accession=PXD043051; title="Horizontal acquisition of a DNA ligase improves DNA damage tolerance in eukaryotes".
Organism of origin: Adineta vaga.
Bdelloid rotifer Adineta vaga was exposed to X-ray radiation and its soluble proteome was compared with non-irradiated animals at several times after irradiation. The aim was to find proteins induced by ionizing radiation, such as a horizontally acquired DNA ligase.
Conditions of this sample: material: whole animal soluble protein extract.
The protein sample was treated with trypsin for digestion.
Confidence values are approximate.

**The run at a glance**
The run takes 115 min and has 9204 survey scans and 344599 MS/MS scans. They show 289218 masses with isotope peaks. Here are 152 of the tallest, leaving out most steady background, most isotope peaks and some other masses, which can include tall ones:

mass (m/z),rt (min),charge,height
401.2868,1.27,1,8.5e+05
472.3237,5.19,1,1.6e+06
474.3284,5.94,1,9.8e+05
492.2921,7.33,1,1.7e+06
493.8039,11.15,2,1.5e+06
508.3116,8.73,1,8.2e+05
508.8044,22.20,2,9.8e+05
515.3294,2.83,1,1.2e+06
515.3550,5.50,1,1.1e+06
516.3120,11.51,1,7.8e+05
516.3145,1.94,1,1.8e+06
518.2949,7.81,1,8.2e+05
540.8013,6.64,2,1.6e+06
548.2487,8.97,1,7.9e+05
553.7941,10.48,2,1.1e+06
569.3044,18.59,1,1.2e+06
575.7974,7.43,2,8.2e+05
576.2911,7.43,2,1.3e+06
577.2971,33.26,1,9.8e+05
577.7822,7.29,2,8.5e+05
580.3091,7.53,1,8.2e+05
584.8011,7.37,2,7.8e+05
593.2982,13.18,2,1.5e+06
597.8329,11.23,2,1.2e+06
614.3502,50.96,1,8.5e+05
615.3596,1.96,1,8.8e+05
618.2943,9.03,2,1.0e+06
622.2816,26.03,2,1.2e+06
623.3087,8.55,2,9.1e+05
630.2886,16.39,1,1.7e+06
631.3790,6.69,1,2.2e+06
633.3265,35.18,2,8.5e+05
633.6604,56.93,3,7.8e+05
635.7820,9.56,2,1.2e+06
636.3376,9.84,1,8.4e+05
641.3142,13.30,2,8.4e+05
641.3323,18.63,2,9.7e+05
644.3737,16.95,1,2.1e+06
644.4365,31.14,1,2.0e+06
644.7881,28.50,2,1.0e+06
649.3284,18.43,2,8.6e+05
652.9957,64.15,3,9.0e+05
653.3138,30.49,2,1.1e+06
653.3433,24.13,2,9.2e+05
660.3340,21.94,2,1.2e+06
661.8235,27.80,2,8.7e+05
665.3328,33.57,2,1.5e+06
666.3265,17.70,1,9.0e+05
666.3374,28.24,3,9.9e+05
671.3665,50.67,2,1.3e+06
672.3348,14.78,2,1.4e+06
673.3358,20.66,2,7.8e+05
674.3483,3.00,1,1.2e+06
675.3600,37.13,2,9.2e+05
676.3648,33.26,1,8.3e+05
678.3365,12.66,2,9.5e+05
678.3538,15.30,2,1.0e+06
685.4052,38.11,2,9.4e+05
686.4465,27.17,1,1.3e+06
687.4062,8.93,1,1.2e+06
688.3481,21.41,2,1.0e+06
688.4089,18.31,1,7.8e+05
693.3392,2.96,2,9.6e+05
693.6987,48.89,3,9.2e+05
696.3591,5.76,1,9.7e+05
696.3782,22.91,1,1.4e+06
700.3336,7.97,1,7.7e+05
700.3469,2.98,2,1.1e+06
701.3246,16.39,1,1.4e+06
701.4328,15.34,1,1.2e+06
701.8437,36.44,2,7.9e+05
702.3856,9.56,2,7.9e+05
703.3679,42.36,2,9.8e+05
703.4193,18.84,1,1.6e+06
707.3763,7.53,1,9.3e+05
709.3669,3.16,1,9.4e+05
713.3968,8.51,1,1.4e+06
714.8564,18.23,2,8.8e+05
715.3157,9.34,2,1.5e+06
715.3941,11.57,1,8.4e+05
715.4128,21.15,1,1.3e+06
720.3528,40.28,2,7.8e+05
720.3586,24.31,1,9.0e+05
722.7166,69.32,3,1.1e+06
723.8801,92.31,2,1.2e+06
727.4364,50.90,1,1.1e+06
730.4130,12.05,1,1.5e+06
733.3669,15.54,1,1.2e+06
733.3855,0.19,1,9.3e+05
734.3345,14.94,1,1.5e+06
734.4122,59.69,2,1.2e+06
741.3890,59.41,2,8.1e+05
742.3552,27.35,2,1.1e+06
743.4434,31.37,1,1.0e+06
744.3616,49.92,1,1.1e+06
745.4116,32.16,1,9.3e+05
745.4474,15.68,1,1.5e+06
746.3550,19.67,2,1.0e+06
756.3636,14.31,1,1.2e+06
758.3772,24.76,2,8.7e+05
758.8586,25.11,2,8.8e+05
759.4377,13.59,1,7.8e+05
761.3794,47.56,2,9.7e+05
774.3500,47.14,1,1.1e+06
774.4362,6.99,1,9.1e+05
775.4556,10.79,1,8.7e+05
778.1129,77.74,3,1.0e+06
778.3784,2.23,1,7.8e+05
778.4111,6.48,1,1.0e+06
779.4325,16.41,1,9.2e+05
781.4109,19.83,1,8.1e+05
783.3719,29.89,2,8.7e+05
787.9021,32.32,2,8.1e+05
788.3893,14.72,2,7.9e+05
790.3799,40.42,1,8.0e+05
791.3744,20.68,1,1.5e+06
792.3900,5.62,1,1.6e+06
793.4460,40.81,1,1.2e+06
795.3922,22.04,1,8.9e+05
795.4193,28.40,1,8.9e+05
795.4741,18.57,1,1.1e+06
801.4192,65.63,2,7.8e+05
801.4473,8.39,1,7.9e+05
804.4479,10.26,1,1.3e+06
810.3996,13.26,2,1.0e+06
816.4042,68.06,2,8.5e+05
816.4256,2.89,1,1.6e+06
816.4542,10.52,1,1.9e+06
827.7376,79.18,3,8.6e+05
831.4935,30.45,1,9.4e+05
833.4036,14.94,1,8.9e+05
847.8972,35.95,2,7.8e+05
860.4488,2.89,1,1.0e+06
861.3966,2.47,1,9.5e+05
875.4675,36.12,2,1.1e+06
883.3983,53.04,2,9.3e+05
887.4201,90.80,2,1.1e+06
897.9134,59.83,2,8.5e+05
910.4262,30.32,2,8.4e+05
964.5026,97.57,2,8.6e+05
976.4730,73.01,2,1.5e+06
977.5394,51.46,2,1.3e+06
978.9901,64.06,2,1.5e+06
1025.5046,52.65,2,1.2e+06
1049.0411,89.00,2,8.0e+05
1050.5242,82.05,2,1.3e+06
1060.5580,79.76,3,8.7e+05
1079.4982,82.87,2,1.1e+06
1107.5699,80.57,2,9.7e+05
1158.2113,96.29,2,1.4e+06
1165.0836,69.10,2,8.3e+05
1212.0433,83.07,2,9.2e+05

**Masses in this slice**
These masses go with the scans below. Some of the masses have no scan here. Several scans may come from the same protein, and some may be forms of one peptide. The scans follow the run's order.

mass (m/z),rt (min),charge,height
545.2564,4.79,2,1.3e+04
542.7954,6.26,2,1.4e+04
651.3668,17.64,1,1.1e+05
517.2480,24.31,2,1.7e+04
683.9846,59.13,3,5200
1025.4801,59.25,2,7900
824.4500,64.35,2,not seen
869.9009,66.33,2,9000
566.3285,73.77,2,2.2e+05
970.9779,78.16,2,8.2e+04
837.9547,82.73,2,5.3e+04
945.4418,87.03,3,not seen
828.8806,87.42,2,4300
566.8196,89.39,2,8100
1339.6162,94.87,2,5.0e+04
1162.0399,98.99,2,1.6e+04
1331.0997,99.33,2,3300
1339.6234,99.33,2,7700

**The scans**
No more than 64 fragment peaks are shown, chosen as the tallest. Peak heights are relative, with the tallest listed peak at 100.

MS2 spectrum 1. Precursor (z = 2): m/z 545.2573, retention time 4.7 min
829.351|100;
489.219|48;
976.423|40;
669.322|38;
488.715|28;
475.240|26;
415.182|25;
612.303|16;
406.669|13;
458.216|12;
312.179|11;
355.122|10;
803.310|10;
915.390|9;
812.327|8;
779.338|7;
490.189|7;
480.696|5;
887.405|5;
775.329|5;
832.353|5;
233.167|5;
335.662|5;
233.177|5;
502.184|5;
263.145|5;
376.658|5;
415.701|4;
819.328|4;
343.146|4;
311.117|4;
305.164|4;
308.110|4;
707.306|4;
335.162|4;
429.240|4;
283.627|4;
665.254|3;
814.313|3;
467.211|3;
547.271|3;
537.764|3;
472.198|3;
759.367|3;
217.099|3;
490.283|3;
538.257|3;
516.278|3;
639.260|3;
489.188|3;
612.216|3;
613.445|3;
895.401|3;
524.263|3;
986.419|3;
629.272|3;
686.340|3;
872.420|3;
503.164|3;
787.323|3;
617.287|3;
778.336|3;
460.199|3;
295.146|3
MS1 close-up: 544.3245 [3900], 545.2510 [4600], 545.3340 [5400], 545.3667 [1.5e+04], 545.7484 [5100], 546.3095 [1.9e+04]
Best match: IFC(cam)GHYHR
Confidence: firm, 99%
Source protein: Serine/threonine-protein phosphatase CPPED1 (OKA104_LOCUS75, A0A813N7V2, Adineta steineri)
Ions assigned: 312.179 y2, 475.240 y3, 612.303 y4, 669.322 y5, 335.162 y5++, 829.351 y6, 415.182 y6++, 976.423 y7, 488.715 y7++, 778.336 b6, 915.390 b7, 458.216 y3-NH3, 812.327 y6-NH3, 406.669 y6-NH3++, 460.199 b4-H2O, 233.167 a2, 887.405 a7, 355.122 internal C(cam)GH, 502.184 internal FC(cam)GH

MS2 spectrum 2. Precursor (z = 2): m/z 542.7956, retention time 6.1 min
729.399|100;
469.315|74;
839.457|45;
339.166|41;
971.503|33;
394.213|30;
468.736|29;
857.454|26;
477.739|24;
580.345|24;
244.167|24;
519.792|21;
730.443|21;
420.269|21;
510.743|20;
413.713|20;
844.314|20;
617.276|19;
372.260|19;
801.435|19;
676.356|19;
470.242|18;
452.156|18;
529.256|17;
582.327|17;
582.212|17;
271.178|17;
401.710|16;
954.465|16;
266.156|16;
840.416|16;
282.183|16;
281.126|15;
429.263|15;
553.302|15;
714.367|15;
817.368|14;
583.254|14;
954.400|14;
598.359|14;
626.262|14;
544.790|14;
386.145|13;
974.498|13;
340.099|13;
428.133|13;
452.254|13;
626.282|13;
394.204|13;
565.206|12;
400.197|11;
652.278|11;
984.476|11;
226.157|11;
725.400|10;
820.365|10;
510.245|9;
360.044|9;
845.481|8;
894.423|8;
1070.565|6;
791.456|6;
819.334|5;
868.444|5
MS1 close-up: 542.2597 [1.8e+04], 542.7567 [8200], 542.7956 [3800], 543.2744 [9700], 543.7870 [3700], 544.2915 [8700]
Best match: LNQMEPKPK
Confidence: firm, 99%
Source protein: Serine/threonine-protein phosphatase CPPED1 (OKA104_LOCUS75, A0A813N7V2, Adineta steineri)
Ions assigned: 244.167 y2, 372.260 y3, 469.315 y4, 598.359 y5, 729.399 y6, 857.454 y7, 971.503 y8, 226.157 y2-H2O, 580.345 y5-H2O, 839.457 y7-H2O, 954.465 y8-NH3, 477.739 y8-NH3++, 339.166 b3-NH3, 452.254 internal EPKP

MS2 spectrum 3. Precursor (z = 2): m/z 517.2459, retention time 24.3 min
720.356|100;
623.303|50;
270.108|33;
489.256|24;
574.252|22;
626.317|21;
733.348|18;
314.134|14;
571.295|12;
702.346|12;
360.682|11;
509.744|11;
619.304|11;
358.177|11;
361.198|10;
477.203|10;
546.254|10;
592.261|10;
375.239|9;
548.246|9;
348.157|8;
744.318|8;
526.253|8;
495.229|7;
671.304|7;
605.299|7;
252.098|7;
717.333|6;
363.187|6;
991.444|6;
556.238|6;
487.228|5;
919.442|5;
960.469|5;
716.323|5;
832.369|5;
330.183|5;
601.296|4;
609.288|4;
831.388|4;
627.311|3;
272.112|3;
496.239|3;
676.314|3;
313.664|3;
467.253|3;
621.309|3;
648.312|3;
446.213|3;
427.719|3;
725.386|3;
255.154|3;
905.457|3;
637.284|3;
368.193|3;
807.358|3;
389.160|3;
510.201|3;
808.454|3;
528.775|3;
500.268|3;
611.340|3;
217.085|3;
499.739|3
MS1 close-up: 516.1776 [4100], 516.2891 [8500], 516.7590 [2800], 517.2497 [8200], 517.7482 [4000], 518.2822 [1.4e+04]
Best match: unidentified

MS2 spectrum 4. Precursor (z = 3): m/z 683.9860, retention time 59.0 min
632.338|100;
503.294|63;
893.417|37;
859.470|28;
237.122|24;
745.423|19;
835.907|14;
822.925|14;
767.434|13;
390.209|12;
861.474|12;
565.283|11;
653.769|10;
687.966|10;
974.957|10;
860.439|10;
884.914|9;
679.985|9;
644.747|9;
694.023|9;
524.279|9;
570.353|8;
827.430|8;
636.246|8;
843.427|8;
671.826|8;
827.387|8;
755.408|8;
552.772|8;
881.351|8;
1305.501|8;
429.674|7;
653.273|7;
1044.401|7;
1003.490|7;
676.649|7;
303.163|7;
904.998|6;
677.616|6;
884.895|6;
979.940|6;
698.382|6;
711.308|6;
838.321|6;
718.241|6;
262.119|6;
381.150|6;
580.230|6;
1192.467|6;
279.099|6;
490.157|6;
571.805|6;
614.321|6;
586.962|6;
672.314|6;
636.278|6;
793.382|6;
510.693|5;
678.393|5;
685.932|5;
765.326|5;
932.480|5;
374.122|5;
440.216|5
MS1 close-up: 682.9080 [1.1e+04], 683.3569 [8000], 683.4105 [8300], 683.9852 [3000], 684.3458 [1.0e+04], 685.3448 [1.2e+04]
Best match: TYDED(me)KDYFNIEINTR
Confidence: speculative, 30%
Could also be: TYDEDKD(me)YFNIEINTR [speculative, 30%]; TYDE(me)DKDYFNIEINTR [speculative, 20%]; TYDEDK(me)DYFNIEINTR [speculative, 5%]
The fragments leave the site open.
Source protein: a variant or close relative of Serine/threonine-protein phosphatase CPPED1 (OKA104_LOCUS75, A0A813N7V2, Adineta steineri)
Ions assigned (best match): 390.209 y3, 503.294 y4, 632.338 y5, 745.423 y6, 859.470 y7, 835.907 y13++, 893.417 y14++, 974.957 y15++, 881.351 b7, 1044.401 b8, 653.273 b10++, 614.321 y5-H2O, 827.387 y13-NH3++, 884.914 y14-NH3++, 644.747 b10-NH3++, 765.326 b12-H2O++, 237.122 a2, 262.119 internal FN, 279.099 internal YD, 374.122 internal DED(me)

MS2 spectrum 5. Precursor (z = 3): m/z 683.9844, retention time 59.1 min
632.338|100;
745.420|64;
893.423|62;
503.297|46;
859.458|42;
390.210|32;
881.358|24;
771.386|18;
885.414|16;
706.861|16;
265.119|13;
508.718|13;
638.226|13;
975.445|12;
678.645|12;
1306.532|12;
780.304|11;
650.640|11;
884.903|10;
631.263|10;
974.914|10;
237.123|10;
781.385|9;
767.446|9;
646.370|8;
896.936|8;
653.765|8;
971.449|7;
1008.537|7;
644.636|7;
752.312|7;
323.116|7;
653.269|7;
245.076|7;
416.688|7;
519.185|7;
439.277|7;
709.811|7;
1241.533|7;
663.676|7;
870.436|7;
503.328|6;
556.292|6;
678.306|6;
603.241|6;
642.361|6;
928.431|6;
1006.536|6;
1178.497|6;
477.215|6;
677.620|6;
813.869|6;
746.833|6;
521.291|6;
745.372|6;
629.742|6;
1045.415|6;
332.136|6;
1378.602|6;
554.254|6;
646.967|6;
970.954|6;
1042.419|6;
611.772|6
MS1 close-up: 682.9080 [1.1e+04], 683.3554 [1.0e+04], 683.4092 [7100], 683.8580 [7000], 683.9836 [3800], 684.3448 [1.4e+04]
Best match: no reliable match

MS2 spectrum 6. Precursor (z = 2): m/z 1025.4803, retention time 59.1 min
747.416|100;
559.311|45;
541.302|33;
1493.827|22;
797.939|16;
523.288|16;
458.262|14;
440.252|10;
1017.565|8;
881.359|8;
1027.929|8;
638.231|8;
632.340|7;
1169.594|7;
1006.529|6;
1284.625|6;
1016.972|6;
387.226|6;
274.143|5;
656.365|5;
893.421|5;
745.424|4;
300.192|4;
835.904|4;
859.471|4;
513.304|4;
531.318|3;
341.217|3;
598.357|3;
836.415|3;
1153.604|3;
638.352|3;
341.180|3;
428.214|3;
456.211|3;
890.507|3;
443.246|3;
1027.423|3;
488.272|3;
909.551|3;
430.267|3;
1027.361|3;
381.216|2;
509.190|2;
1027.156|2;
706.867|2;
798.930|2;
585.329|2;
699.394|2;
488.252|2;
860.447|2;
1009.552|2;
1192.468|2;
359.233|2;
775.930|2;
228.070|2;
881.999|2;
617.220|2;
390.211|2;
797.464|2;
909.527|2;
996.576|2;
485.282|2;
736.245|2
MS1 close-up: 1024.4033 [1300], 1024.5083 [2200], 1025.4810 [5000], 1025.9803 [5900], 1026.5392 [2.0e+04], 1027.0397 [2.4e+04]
Best match: no confident match

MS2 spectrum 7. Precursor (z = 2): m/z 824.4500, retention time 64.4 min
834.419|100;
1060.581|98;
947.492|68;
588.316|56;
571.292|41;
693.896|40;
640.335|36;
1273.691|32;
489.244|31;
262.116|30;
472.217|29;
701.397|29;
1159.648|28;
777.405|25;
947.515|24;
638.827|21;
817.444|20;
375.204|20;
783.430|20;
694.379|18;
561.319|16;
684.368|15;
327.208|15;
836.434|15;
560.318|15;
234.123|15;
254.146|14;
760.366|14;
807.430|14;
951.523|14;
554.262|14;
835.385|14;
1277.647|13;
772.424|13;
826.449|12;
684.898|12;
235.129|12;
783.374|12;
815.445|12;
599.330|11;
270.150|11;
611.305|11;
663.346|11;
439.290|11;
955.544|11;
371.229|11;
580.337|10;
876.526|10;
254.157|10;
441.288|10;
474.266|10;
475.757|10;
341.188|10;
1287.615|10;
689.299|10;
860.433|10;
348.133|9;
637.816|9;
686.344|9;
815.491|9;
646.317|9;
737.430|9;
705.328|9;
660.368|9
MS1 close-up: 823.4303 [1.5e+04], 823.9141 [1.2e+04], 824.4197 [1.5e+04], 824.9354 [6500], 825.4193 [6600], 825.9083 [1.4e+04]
Best match: NFINVLLGNK(cam)EAMK
Confidence: tentative, 60%
Source protein: Hemoglobinase (EDS130_LOCUS8779, A0A813Y8U2, Adineta ricciae) (or a close relative), if the peptide is right
Ions assigned: 663.346 y5, 777.405 y6, 834.419 y7, 947.492 y8, 1060.581 y9, 1159.648 y10, 580.337 y10++, 1273.691 y11, 693.896 y12++, 262.116 b2, 375.204 b3, 489.244 b4, 588.316 b5, 701.397 b6, 646.317 y5-NH3, 760.366 y6-NH3, 684.898 y12-H2O++, 472.217 b4-NH3, 571.292 b5-NH3, 684.368 b6-NH3, 234.123 a2, 560.318 a5, 815.445 prec-H2O++

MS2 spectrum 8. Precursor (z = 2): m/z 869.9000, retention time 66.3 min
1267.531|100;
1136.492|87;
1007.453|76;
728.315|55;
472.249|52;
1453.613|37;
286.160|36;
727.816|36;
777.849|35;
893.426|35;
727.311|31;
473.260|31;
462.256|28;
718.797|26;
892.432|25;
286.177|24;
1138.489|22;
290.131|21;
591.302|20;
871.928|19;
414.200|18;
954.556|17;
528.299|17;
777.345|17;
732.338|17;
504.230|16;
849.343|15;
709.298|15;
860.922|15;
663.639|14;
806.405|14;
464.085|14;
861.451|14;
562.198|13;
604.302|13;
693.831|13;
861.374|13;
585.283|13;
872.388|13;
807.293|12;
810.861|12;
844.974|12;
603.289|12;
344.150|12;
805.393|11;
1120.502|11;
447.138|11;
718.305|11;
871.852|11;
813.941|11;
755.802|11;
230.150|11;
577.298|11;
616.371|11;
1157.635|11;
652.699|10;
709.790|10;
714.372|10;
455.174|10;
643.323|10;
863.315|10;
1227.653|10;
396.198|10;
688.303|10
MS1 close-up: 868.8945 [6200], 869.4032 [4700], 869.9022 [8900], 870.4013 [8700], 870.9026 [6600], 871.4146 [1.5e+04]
Best match: SVVWMEDSDVEDLSK
Confidence: firm, 99%
Source protein: Hemoglobinase (EDS130_LOCUS8779, A0A813Y8U2, Adineta ricciae) (or a close relative)
Ions assigned: 462.256 y4, 591.302 y5, 805.393 y7, 892.432 y8, 1007.453 y9, 504.230 y9++, 1136.492 y10, 1267.531 y11, 1453.613 y12, 727.311 y12++, 286.177 b3, 472.249 b4, 603.289 b5, 732.338 b6, 718.305 y12-H2O++, 718.797 y12-NH3++, 585.283 b5-H2O, 861.374 prec-NH3++, 447.138 internal EDSD, 562.198 internal WMED, 727.816 y12++ M+1, 728.315 y12++ M+2

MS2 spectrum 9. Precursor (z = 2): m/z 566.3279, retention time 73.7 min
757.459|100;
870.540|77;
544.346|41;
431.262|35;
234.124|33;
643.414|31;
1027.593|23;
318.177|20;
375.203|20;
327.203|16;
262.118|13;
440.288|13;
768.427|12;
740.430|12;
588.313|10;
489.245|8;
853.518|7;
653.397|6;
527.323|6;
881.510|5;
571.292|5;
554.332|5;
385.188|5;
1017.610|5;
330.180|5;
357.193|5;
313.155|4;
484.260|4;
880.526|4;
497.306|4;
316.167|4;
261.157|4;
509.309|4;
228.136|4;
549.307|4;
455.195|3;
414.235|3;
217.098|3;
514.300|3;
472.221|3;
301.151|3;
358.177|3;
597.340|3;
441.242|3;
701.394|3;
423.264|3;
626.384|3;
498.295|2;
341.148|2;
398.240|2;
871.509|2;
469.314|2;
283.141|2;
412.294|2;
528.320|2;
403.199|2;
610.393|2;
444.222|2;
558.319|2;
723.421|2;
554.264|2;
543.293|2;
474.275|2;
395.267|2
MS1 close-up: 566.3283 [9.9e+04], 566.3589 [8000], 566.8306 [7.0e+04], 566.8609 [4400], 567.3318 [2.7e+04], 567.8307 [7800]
Best match: NFINVLLGNK
Confidence: firm, 99%
Source protein: Hemoglobinase (EDS130_LOCUS8779, A0A813Y8U2, Adineta ricciae) (or a close relative)
Ions assigned: 261.157 y2, 318.177 y3, 431.262 y4, 544.346 y5, 643.414 y6, 757.459 y7, 870.540 y8, 1017.610 y9, 509.309 y9++, 262.118 b2, 375.203 b3, 489.245 b4, 588.313 b5, 701.394 b6, 871.509 b8, 301.151 y3-NH3, 414.235 y4-NH3, 527.323 y5-NH3, 626.384 y6-NH3, 740.430 y7-NH3, 853.518 y8-NH3, 357.193 b3-H2O, 358.177 b3-NH3, 472.221 b4-NH3, 571.292 b5-NH3, 234.124 a2, 228.136 internal IN, 327.203 internal INV, 398.240 internal LLGN, 440.288 internal INVL

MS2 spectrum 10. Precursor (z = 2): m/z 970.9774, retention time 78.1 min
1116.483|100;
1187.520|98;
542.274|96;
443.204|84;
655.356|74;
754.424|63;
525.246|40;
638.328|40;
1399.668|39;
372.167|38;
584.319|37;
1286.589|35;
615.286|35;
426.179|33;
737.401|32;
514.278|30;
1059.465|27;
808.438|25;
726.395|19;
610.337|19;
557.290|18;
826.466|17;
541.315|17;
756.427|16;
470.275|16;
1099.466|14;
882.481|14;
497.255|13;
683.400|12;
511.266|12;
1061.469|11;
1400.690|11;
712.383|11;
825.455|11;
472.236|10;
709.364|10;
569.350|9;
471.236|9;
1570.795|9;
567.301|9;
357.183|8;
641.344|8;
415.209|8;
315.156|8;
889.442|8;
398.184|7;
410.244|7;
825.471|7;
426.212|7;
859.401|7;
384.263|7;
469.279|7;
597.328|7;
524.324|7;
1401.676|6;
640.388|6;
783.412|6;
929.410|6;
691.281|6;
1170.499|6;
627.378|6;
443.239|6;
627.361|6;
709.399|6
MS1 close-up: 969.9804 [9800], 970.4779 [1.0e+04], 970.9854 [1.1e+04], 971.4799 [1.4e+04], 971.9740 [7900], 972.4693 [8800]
Best match: ANWAVLVAGSNGWYNYR
Confidence: firm, 98%
Source protein: Hemoglobinase (EDS130_LOCUS8779, A0A813Y8U2, Adineta ricciae) (or a close relative)
Ions assigned: 615.286 y4, 1059.465 y8, 1116.483 y9, 1187.520 y10, 1286.589 y11, 1399.668 y12, 372.167 b3, 443.204 b4, 542.274 b5, 655.356 b6, 754.424 b7, 825.455 b8, 882.481 b9, 1099.466 y9-NH3, 1170.499 y10-NH3, 426.179 b4-NH3, 525.246 b5-NH3, 638.328 b6-NH3, 737.401 b7-NH3, 808.438 b8-NH3, 415.209 a4, 514.278 a5, 627.361 a6, 470.275 internal WAVL, 471.236 internal NWAV

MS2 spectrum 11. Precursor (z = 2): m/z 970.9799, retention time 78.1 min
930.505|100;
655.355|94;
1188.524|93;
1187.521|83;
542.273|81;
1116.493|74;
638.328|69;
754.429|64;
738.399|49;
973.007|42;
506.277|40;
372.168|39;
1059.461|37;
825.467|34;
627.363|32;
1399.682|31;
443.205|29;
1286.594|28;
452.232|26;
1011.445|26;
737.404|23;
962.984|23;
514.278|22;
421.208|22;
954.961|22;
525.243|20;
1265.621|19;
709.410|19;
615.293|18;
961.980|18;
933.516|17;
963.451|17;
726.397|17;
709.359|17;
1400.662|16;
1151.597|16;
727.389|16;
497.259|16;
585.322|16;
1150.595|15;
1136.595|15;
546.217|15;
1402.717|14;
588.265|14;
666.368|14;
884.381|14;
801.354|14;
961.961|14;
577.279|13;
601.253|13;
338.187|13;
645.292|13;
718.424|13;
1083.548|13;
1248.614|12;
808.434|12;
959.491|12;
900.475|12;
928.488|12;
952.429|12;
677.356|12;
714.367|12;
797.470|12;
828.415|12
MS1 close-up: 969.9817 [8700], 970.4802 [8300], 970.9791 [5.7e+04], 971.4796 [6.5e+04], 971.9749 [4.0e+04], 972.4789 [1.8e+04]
Same precursor as scan 10 and at about the same time. Recurring here: scan 10's b7, b8, y4, y8, y9, y10, y11 and y12.
Best match: ANWAVLVAGSNGWYNYR
Confidence: firm, 99%
Source protein: Hemoglobinase (EDS130_LOCUS8779, A0A813Y8U2, Adineta ricciae) (or a close relative)
Ions assigned: 338.187 y2, 452.232 y3, 615.293 y4, 1059.461 y8, 1116.493 y9, 1187.521 y10, 1286.594 y11, 1399.682 y12, 372.168 b3, 443.205 b4, 542.273 b5, 655.355 b6, 754.429 b7, 825.467 b8, 1083.548 b11, 525.243 b5-NH3, 638.328 b6-NH3, 737.404 b7-NH3, 808.434 b8-NH3, 514.278 a5, 627.363 a6, 797.470 a8, 961.961 prec-H2O++, 1188.524 y10 M+1

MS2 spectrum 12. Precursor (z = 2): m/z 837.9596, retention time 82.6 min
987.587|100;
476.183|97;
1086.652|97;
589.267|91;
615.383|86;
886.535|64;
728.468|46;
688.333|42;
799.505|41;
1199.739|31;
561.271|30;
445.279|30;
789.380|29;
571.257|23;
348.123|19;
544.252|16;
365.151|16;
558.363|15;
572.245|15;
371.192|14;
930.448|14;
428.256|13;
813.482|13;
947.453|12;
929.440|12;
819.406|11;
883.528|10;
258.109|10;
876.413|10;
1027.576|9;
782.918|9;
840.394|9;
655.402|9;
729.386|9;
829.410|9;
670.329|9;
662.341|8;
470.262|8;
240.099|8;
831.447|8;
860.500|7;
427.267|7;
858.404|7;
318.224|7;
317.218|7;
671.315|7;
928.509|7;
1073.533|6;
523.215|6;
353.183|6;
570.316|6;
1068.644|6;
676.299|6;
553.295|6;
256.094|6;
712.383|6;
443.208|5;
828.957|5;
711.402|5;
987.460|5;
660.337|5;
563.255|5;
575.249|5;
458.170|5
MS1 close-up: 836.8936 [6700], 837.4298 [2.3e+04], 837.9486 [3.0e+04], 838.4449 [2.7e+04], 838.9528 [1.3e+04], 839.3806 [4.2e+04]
Best match: SMEQVVTTAIGLQLGK
Confidence: firm, 98%
Source protein: Serine/threonine-protein phosphatase CPPED1 (OKA104_LOCUS75, A0A813N7V2, Adineta steineri)
Ions assigned: 317.218 y3, 445.279 y4, 558.363 y5, 615.383 y6, 728.468 y7, 799.505 y8, 1199.739 y12, 348.123 b3, 476.183 b4, 575.249 b5, 876.413 b8, 947.453 b9, 427.267 y4-H2O, 428.256 y4-NH3, 883.528 y9-NH3, 655.402 y13-H2O++, 458.170 b4-H2O, 858.404 b8-H2O, 929.440 b9-H2O, 828.957 prec-H2O++, 930.448 b9-H2O M+1

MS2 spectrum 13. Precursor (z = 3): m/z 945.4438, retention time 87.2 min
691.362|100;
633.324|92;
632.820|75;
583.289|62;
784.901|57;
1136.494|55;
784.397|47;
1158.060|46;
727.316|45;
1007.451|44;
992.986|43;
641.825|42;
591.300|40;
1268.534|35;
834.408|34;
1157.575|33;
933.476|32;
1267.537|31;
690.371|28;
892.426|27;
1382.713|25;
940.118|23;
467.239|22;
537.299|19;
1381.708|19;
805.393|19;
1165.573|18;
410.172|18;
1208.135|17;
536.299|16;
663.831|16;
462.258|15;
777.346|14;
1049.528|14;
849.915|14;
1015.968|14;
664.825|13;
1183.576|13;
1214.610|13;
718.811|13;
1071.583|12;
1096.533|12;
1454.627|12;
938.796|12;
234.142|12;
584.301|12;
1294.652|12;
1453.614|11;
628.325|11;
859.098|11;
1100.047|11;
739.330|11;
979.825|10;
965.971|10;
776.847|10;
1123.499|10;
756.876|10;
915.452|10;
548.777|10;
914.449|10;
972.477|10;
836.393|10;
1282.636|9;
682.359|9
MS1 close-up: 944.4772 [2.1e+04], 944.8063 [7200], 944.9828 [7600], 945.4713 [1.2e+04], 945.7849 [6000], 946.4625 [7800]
Relative to scan 8, this peptide measures about 1095.52 Da heavier. Recurring here: that scan's y5, y7, y8, y9, y10, y11, y12 and y12++. Moved by the same mass: that scan's b3 to 1381.708 (b12 here).
Best match: RQTYLGDVYSVVWMEDSDVEDLSK
Confidence: firm, 99%
Source protein: Hemoglobinase (EDS130_LOCUS8779, A0A813Y8U2, Adineta ricciae) (or a close relative)
Ions assigned: 234.142 y2, 462.258 y4, 591.300 y5, 690.371 y6, 805.393 y7, 892.426 y8, 1007.451 y9, 1136.494 y10, 1267.537 y11, 1453.614 y12, 727.316 y12++, 776.847 y13++, 834.408 b7, 933.476 b8, 467.239 b8++, 1096.533 b9, 548.777 b9++, 1183.576 b10, 1282.636 b11, 641.825 b11++, 1381.708 b12, 691.362 b12++, 784.397 b13++, 849.915 b14++, 914.449 b15++, 718.811 y12-NH3++, 915.452 b8-H2O, 1165.573 b10-H2O, 583.289 b10-H2O++, 632.820 b11-H2O++, 633.324 b11-NH3++, 682.359 b12-H2O++, 777.346 y13++ M+1, 784.901 b13++ M+1, 1268.534 y11 M+1, 1382.713 b12 M+1, 1454.627 y12 M+1

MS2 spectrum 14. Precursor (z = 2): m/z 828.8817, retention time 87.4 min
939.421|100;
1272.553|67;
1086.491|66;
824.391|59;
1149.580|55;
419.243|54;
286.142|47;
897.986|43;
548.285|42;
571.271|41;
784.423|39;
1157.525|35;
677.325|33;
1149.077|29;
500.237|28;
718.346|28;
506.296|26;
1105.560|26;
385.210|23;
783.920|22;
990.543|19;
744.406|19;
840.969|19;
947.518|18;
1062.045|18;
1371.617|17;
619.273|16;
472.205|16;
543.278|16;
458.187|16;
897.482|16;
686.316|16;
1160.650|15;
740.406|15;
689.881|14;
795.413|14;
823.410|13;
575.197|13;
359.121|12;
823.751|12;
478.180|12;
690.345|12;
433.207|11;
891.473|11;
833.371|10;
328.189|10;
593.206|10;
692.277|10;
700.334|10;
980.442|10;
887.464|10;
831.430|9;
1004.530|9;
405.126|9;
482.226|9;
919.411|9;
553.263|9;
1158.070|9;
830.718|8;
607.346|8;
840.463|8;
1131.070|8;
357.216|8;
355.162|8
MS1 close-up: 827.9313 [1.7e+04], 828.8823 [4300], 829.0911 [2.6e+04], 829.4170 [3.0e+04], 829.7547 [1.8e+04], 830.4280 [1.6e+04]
Best match: GDIVDAFDFEEPFR
Confidence: firm, 99%
Source protein: Serine/threonine-protein phosphatase CPPED1 (OKA104_LOCUS75, A0A813N7V2, Adineta steineri)
Ions assigned: 419.243 y3, 548.285 y4, 677.325 y5, 824.391 y6, 939.421 y7, 1086.491 y8, 1157.525 y9, 1272.553 y10, 1371.617 y11, 686.316 y11++, 286.142 b3, 385.210 b4, 500.237 b5, 571.271 b6, 718.346 b7, 833.371 b8, 980.442 b9, 482.226 b5-H2O, 553.263 b6-H2O, 700.334 b7-H2O, 357.216 a4, 543.278 a6, 690.345 a7, 328.189 internal DIV, 433.207 internal VDAF

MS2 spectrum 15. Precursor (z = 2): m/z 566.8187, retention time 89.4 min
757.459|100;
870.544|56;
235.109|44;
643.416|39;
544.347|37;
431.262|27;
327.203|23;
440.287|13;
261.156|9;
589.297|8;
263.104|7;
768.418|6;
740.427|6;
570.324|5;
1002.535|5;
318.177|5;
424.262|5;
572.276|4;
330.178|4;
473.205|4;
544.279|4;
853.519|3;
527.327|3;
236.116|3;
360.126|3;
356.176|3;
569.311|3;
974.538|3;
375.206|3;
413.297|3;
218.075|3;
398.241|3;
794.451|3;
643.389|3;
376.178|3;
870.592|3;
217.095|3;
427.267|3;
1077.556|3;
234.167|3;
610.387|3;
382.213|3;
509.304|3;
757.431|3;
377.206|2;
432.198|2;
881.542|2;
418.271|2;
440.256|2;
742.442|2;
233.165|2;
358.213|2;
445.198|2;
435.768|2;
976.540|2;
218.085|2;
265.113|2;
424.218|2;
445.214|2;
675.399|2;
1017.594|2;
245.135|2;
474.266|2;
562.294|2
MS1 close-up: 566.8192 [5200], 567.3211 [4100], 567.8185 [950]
Against scan 9, the neutral mass is about 0.98 Da heavier. Shared peaks include scan 9's y2, y3, y4, y5, y6, y7, y8 and y9++. Shifted by that mass: scan 9's b2 to 263.104, b5 to 589.297.
Best match: N(deam)FINVLLGNK
Confidence: firm, 98%
Source protein: Hemoglobinase (EDS130_LOCUS8779, A0A813Y8U2, Adineta ricciae) (or a close relative)
Ions assigned: 261.156 y2, 318.177 y3, 431.262 y4, 544.347 y5, 643.416 y6, 757.459 y7, 870.544 y8, 509.304 y9++, 263.104 b2, 589.297 b5, 527.327 y5-NH3, 740.427 y7-NH3, 853.519 y8-NH3, 427.267 y8-NH3++, 473.205 b4-NH3, 572.276 b5-NH3, 235.109 a2, 327.203 internal INV, 375.206 internal FIN, 398.241 internal LLGN, 440.287 internal INVL

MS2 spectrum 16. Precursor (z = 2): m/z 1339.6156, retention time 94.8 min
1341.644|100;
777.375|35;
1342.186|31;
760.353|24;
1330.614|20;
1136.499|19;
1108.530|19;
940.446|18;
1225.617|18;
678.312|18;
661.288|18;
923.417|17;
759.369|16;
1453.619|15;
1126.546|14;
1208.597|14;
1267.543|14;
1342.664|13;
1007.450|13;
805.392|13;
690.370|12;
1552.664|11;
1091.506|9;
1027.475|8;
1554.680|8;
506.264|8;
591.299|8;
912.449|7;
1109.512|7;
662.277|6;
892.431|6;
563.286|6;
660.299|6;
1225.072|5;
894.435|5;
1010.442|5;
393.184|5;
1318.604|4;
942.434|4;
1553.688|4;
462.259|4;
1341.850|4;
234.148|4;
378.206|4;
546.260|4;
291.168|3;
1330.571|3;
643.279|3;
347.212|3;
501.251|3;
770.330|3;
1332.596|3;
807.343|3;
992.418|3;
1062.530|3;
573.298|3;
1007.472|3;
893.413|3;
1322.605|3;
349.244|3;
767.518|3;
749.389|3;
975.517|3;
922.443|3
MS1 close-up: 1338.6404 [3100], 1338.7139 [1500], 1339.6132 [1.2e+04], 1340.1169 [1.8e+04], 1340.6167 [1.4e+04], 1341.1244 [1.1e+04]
Compared with scan 13, this peptide measures about 156.09 Da lighter. The peaks in common include that scan's y5, y6, y7, y8, y9, y10, y11 and y12. Moved by the same mass: scan 13's b7 to 678.312 (b6 here), b8 to 777.375 (b7 here), b9 to 940.446 (b8 here), b10 to 1027.475 (b9 here), b11 to 1126.546 (b10 here).
Best match: QTYLGDVYSVVWMEDSDVEDLSK
Confidence: firm, 99%
Source protein: Hemoglobinase (EDS130_LOCUS8779, A0A813Y8U2, Adineta ricciae) (or a close relative)
Ions assigned: 234.148 y2, 462.259 y4, 591.299 y5, 690.370 y6, 805.392 y7, 892.431 y8, 1007.450 y9, 1136.499 y10, 1267.543 y11, 1453.619 y12, 1225.072 y21++, 393.184 b3, 506.264 b4, 563.286 b5, 678.312 b6, 777.375 b7, 940.446 b8, 1027.475 b9, 1126.546 b10, 1225.617 b11, 573.298 y5-H2O, 942.434 y16-H2O++, 546.260 b5-NH3, 660.299 b6-H2O, 661.288 b6-NH3, 759.369 b7-H2O, 760.353 b7-NH3, 922.443 b8-H2O, 923.417 b8-NH3, 1010.442 b9-NH3, 1108.530 b10-H2O, 1109.512 b10-NH3, 1208.597 b11-NH3, 749.389 a7, 912.449 a8, 1330.614 prec-H2O++, 378.206 internal TYL

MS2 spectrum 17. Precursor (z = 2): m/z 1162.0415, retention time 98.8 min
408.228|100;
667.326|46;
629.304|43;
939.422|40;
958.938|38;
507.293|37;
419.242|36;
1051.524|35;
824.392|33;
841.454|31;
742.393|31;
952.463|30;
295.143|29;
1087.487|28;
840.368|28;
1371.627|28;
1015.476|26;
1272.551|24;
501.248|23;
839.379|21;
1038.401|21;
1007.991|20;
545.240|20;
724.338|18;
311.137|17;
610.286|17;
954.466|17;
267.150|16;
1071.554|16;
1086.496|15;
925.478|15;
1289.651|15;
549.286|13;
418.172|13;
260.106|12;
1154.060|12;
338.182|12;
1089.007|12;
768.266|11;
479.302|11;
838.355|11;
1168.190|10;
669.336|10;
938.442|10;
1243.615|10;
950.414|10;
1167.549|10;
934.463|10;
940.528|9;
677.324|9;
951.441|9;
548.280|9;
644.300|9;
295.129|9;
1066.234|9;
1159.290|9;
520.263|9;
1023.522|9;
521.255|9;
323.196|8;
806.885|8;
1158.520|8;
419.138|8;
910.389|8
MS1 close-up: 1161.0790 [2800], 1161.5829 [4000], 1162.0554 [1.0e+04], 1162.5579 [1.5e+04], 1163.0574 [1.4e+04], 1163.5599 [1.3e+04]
Against scan 14, the neutral mass is about 666.32 Da heavier. Shared peaks include that scan's y3, y4, y5, y6, y7, y8, y10 and y11. Moved by the same mass: scan 14's b3 to 952.463 (b8 here), b4 to 1051.524 (b9 here).
Best match: FFIVC(cam)GDIVDAFDFEEPFR
Confidence: firm, 99%
Source protein: Serine/threonine-protein phosphatase CPPED1 (OKA104_LOCUS75, A0A813N7V2, Adineta steineri)
Ions assigned: 419.242 y3, 548.280 y4, 677.324 y5, 824.392 y6, 939.422 y7, 1086.496 y8, 1272.551 y10, 1371.627 y11, 295.143 b2, 408.228 b3, 507.293 b4, 667.326 b5, 724.338 b6, 839.379 b7, 952.463 b8, 1051.524 b9, 934.463 b8-H2O, 267.150 a2, 479.302 a4, 260.106 internal VC(cam)

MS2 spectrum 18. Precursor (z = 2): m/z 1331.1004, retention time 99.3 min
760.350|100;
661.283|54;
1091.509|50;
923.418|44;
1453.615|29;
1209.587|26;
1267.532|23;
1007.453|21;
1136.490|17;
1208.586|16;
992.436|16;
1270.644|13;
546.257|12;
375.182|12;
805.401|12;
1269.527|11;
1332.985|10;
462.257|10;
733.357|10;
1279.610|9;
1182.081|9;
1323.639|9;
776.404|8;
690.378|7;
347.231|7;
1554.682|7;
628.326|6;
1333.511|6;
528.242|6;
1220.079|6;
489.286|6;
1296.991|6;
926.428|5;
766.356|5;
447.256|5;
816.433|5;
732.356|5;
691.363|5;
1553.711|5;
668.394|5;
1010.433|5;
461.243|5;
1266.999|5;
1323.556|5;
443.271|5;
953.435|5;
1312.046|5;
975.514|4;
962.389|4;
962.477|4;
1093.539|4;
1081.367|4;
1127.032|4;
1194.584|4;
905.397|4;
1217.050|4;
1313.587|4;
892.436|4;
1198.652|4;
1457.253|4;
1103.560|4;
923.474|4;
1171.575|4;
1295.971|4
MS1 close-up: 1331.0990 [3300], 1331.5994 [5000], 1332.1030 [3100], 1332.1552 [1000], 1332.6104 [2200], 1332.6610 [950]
Relative to scan 16, this peptide measures about 17.03 Da lighter. Recurring here: scan 16's y4, y6, y7, y8, y9, y10, y11 and y12. Moved by the same mass: scan 16's b5 to 546.257, b6 to 661.283, b7 to 760.350, b8 to 923.418, b9 to 1010.433.
Best match: (pyro)-QTYLGDVYSVVWMEDSDVEDLSK
Confidence: firm, 99%
Source protein: Hemoglobinase (EDS130_LOCUS8779, A0A813Y8U2, Adineta ricciae) (or a close relative)
Ions assigned: 347.231 y3, 462.257 y4, 690.378 y6, 805.401 y7, 892.436 y8, 1007.453 y9, 1136.490 y10, 1267.532 y11, 1453.615 y12, 546.257 b5, 661.283 b6, 760.350 b7, 923.418 b8, 1010.433 b9, 1208.586 b11, 528.242 b5-H2O, 905.397 b8-H2O, 992.436 b9-H2O, 1091.509 b10-H2O, 732.356 a7

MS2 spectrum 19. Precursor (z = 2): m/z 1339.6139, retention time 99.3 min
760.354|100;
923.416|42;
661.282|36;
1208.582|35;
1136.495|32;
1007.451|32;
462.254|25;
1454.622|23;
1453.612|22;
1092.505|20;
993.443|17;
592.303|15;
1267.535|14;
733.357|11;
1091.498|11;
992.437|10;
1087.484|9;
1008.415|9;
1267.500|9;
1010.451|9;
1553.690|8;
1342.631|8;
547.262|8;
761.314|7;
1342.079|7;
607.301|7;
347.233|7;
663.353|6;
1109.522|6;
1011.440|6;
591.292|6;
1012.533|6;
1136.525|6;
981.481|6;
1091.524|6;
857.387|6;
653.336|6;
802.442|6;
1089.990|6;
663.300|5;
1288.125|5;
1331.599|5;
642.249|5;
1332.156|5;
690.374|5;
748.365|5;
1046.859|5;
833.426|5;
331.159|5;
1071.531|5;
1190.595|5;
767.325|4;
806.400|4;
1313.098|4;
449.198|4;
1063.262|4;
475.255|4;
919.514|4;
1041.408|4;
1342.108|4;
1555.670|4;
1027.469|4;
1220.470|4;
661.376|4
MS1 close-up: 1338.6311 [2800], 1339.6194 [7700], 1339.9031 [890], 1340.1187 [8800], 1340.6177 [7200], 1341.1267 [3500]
Same precursor as scan 16, but 5 min later. The peaks in common include that scan's b9, y4, y5, y9, y10, y11 and y12.
Best match: QTYLGDVYSVVWMEDSDVEDLSK
Confidence: good, 90%
Source protein: Hemoglobinase (EDS130_LOCUS8779, A0A813Y8U2, Adineta ricciae) (or a close relative)
Ions assigned: 347.233 y3, 462.254 y4, 591.292 y5, 1007.451 y9, 1136.495 y10, 1267.535 y11, 1453.612 y12, 1027.469 b9, 992.437 y17-NH3++, 661.282 b6-NH3, 760.354 b7-NH3, 923.416 b8-NH3, 1010.451 b9-NH3, 1109.522 b10-NH3, 1208.582 b11-NH3, 1454.622 y12 M+1

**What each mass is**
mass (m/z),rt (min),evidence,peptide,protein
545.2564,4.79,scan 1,IFC(cam)GHYHR,Serine/threonine-protein phosphatase CPPED1 (A0A813N7V2)
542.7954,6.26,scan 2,LNQMEPKPK,Serine/threonine-protein phosphatase CPPED1 (A0A813N7V2)
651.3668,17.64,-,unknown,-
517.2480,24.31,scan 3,unknown,-
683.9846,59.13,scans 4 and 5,TYDED(me)KDYFNIEINTR (site uncertain),a variant or close relative of Serine/threonine-protein phosphatase CPPED1 (A0A813N7V2)
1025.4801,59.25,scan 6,unknown,-
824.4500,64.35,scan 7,NFINVLLGNK(cam)EAMK (uncertain),"Hemoglobinase (A0A813Y8U2) (or a close relative), if the peptide is right"
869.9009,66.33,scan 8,SVVWMEDSDVEDLSK,Hemoglobinase (A0A813Y8U2) (or a close relative)
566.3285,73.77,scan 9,NFINVLLGNK,Hemoglobinase (A0A813Y8U2) (or a close relative)
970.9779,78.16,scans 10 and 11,ANWAVLVAGSNGWYNYR,Hemoglobinase (A0A813Y8U2) (or a close relative)
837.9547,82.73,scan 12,SMEQVVTTAIGLQLGK,Serine/threonine-protein phosphatase CPPED1 (A0A813N7V2)
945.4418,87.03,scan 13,RQTYLGDVYSVVWMEDSDVEDLSK,Hemoglobinase (A0A813Y8U2) (or a close relative)
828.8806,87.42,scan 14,GDIVDAFDFEEPFR,Serine/threonine-protein phosphatase CPPED1 (A0A813N7V2)
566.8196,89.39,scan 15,N(deam)FINVLLGNK,Hemoglobinase (A0A813Y8U2) (or a close relative)
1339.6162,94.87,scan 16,QTYLGDVYSVVWMEDSDVEDLSK,Hemoglobinase (A0A813Y8U2) (or a close relative)
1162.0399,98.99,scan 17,FFIVC(cam)GDIVDAFDFEEPFR,Serine/threonine-protein phosphatase CPPED1 (A0A813N7V2)
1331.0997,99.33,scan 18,(pyro)-QTYLGDVYSVVWMEDSDVEDLSK,Hemoglobinase (A0A813Y8U2) (or a close relative)
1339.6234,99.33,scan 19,QTYLGDVYSVVWMEDSDVEDLSK,Hemoglobinase (A0A813Y8U2) (or a close relative)

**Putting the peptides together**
- Scans 1, 2, 4, 12, 14 and 17: 6 peptides of Serine/threonine-protein phosphatase CPPED1 (OKA104_LOCUS75, A0A813N7V2, Adineta steineri) or of its close relatives.
- Scans 8, 9, 10, 11, 13, 15, 16, 18 and 19: 5 peptides of Hemoglobinase (EDS130_LOCUS8779, A0A813Y8U2, Adineta ricciae). These scans cover residues 64-80, 148-157 and 262-285 of its 481 residues. Scan 7 may belong here too.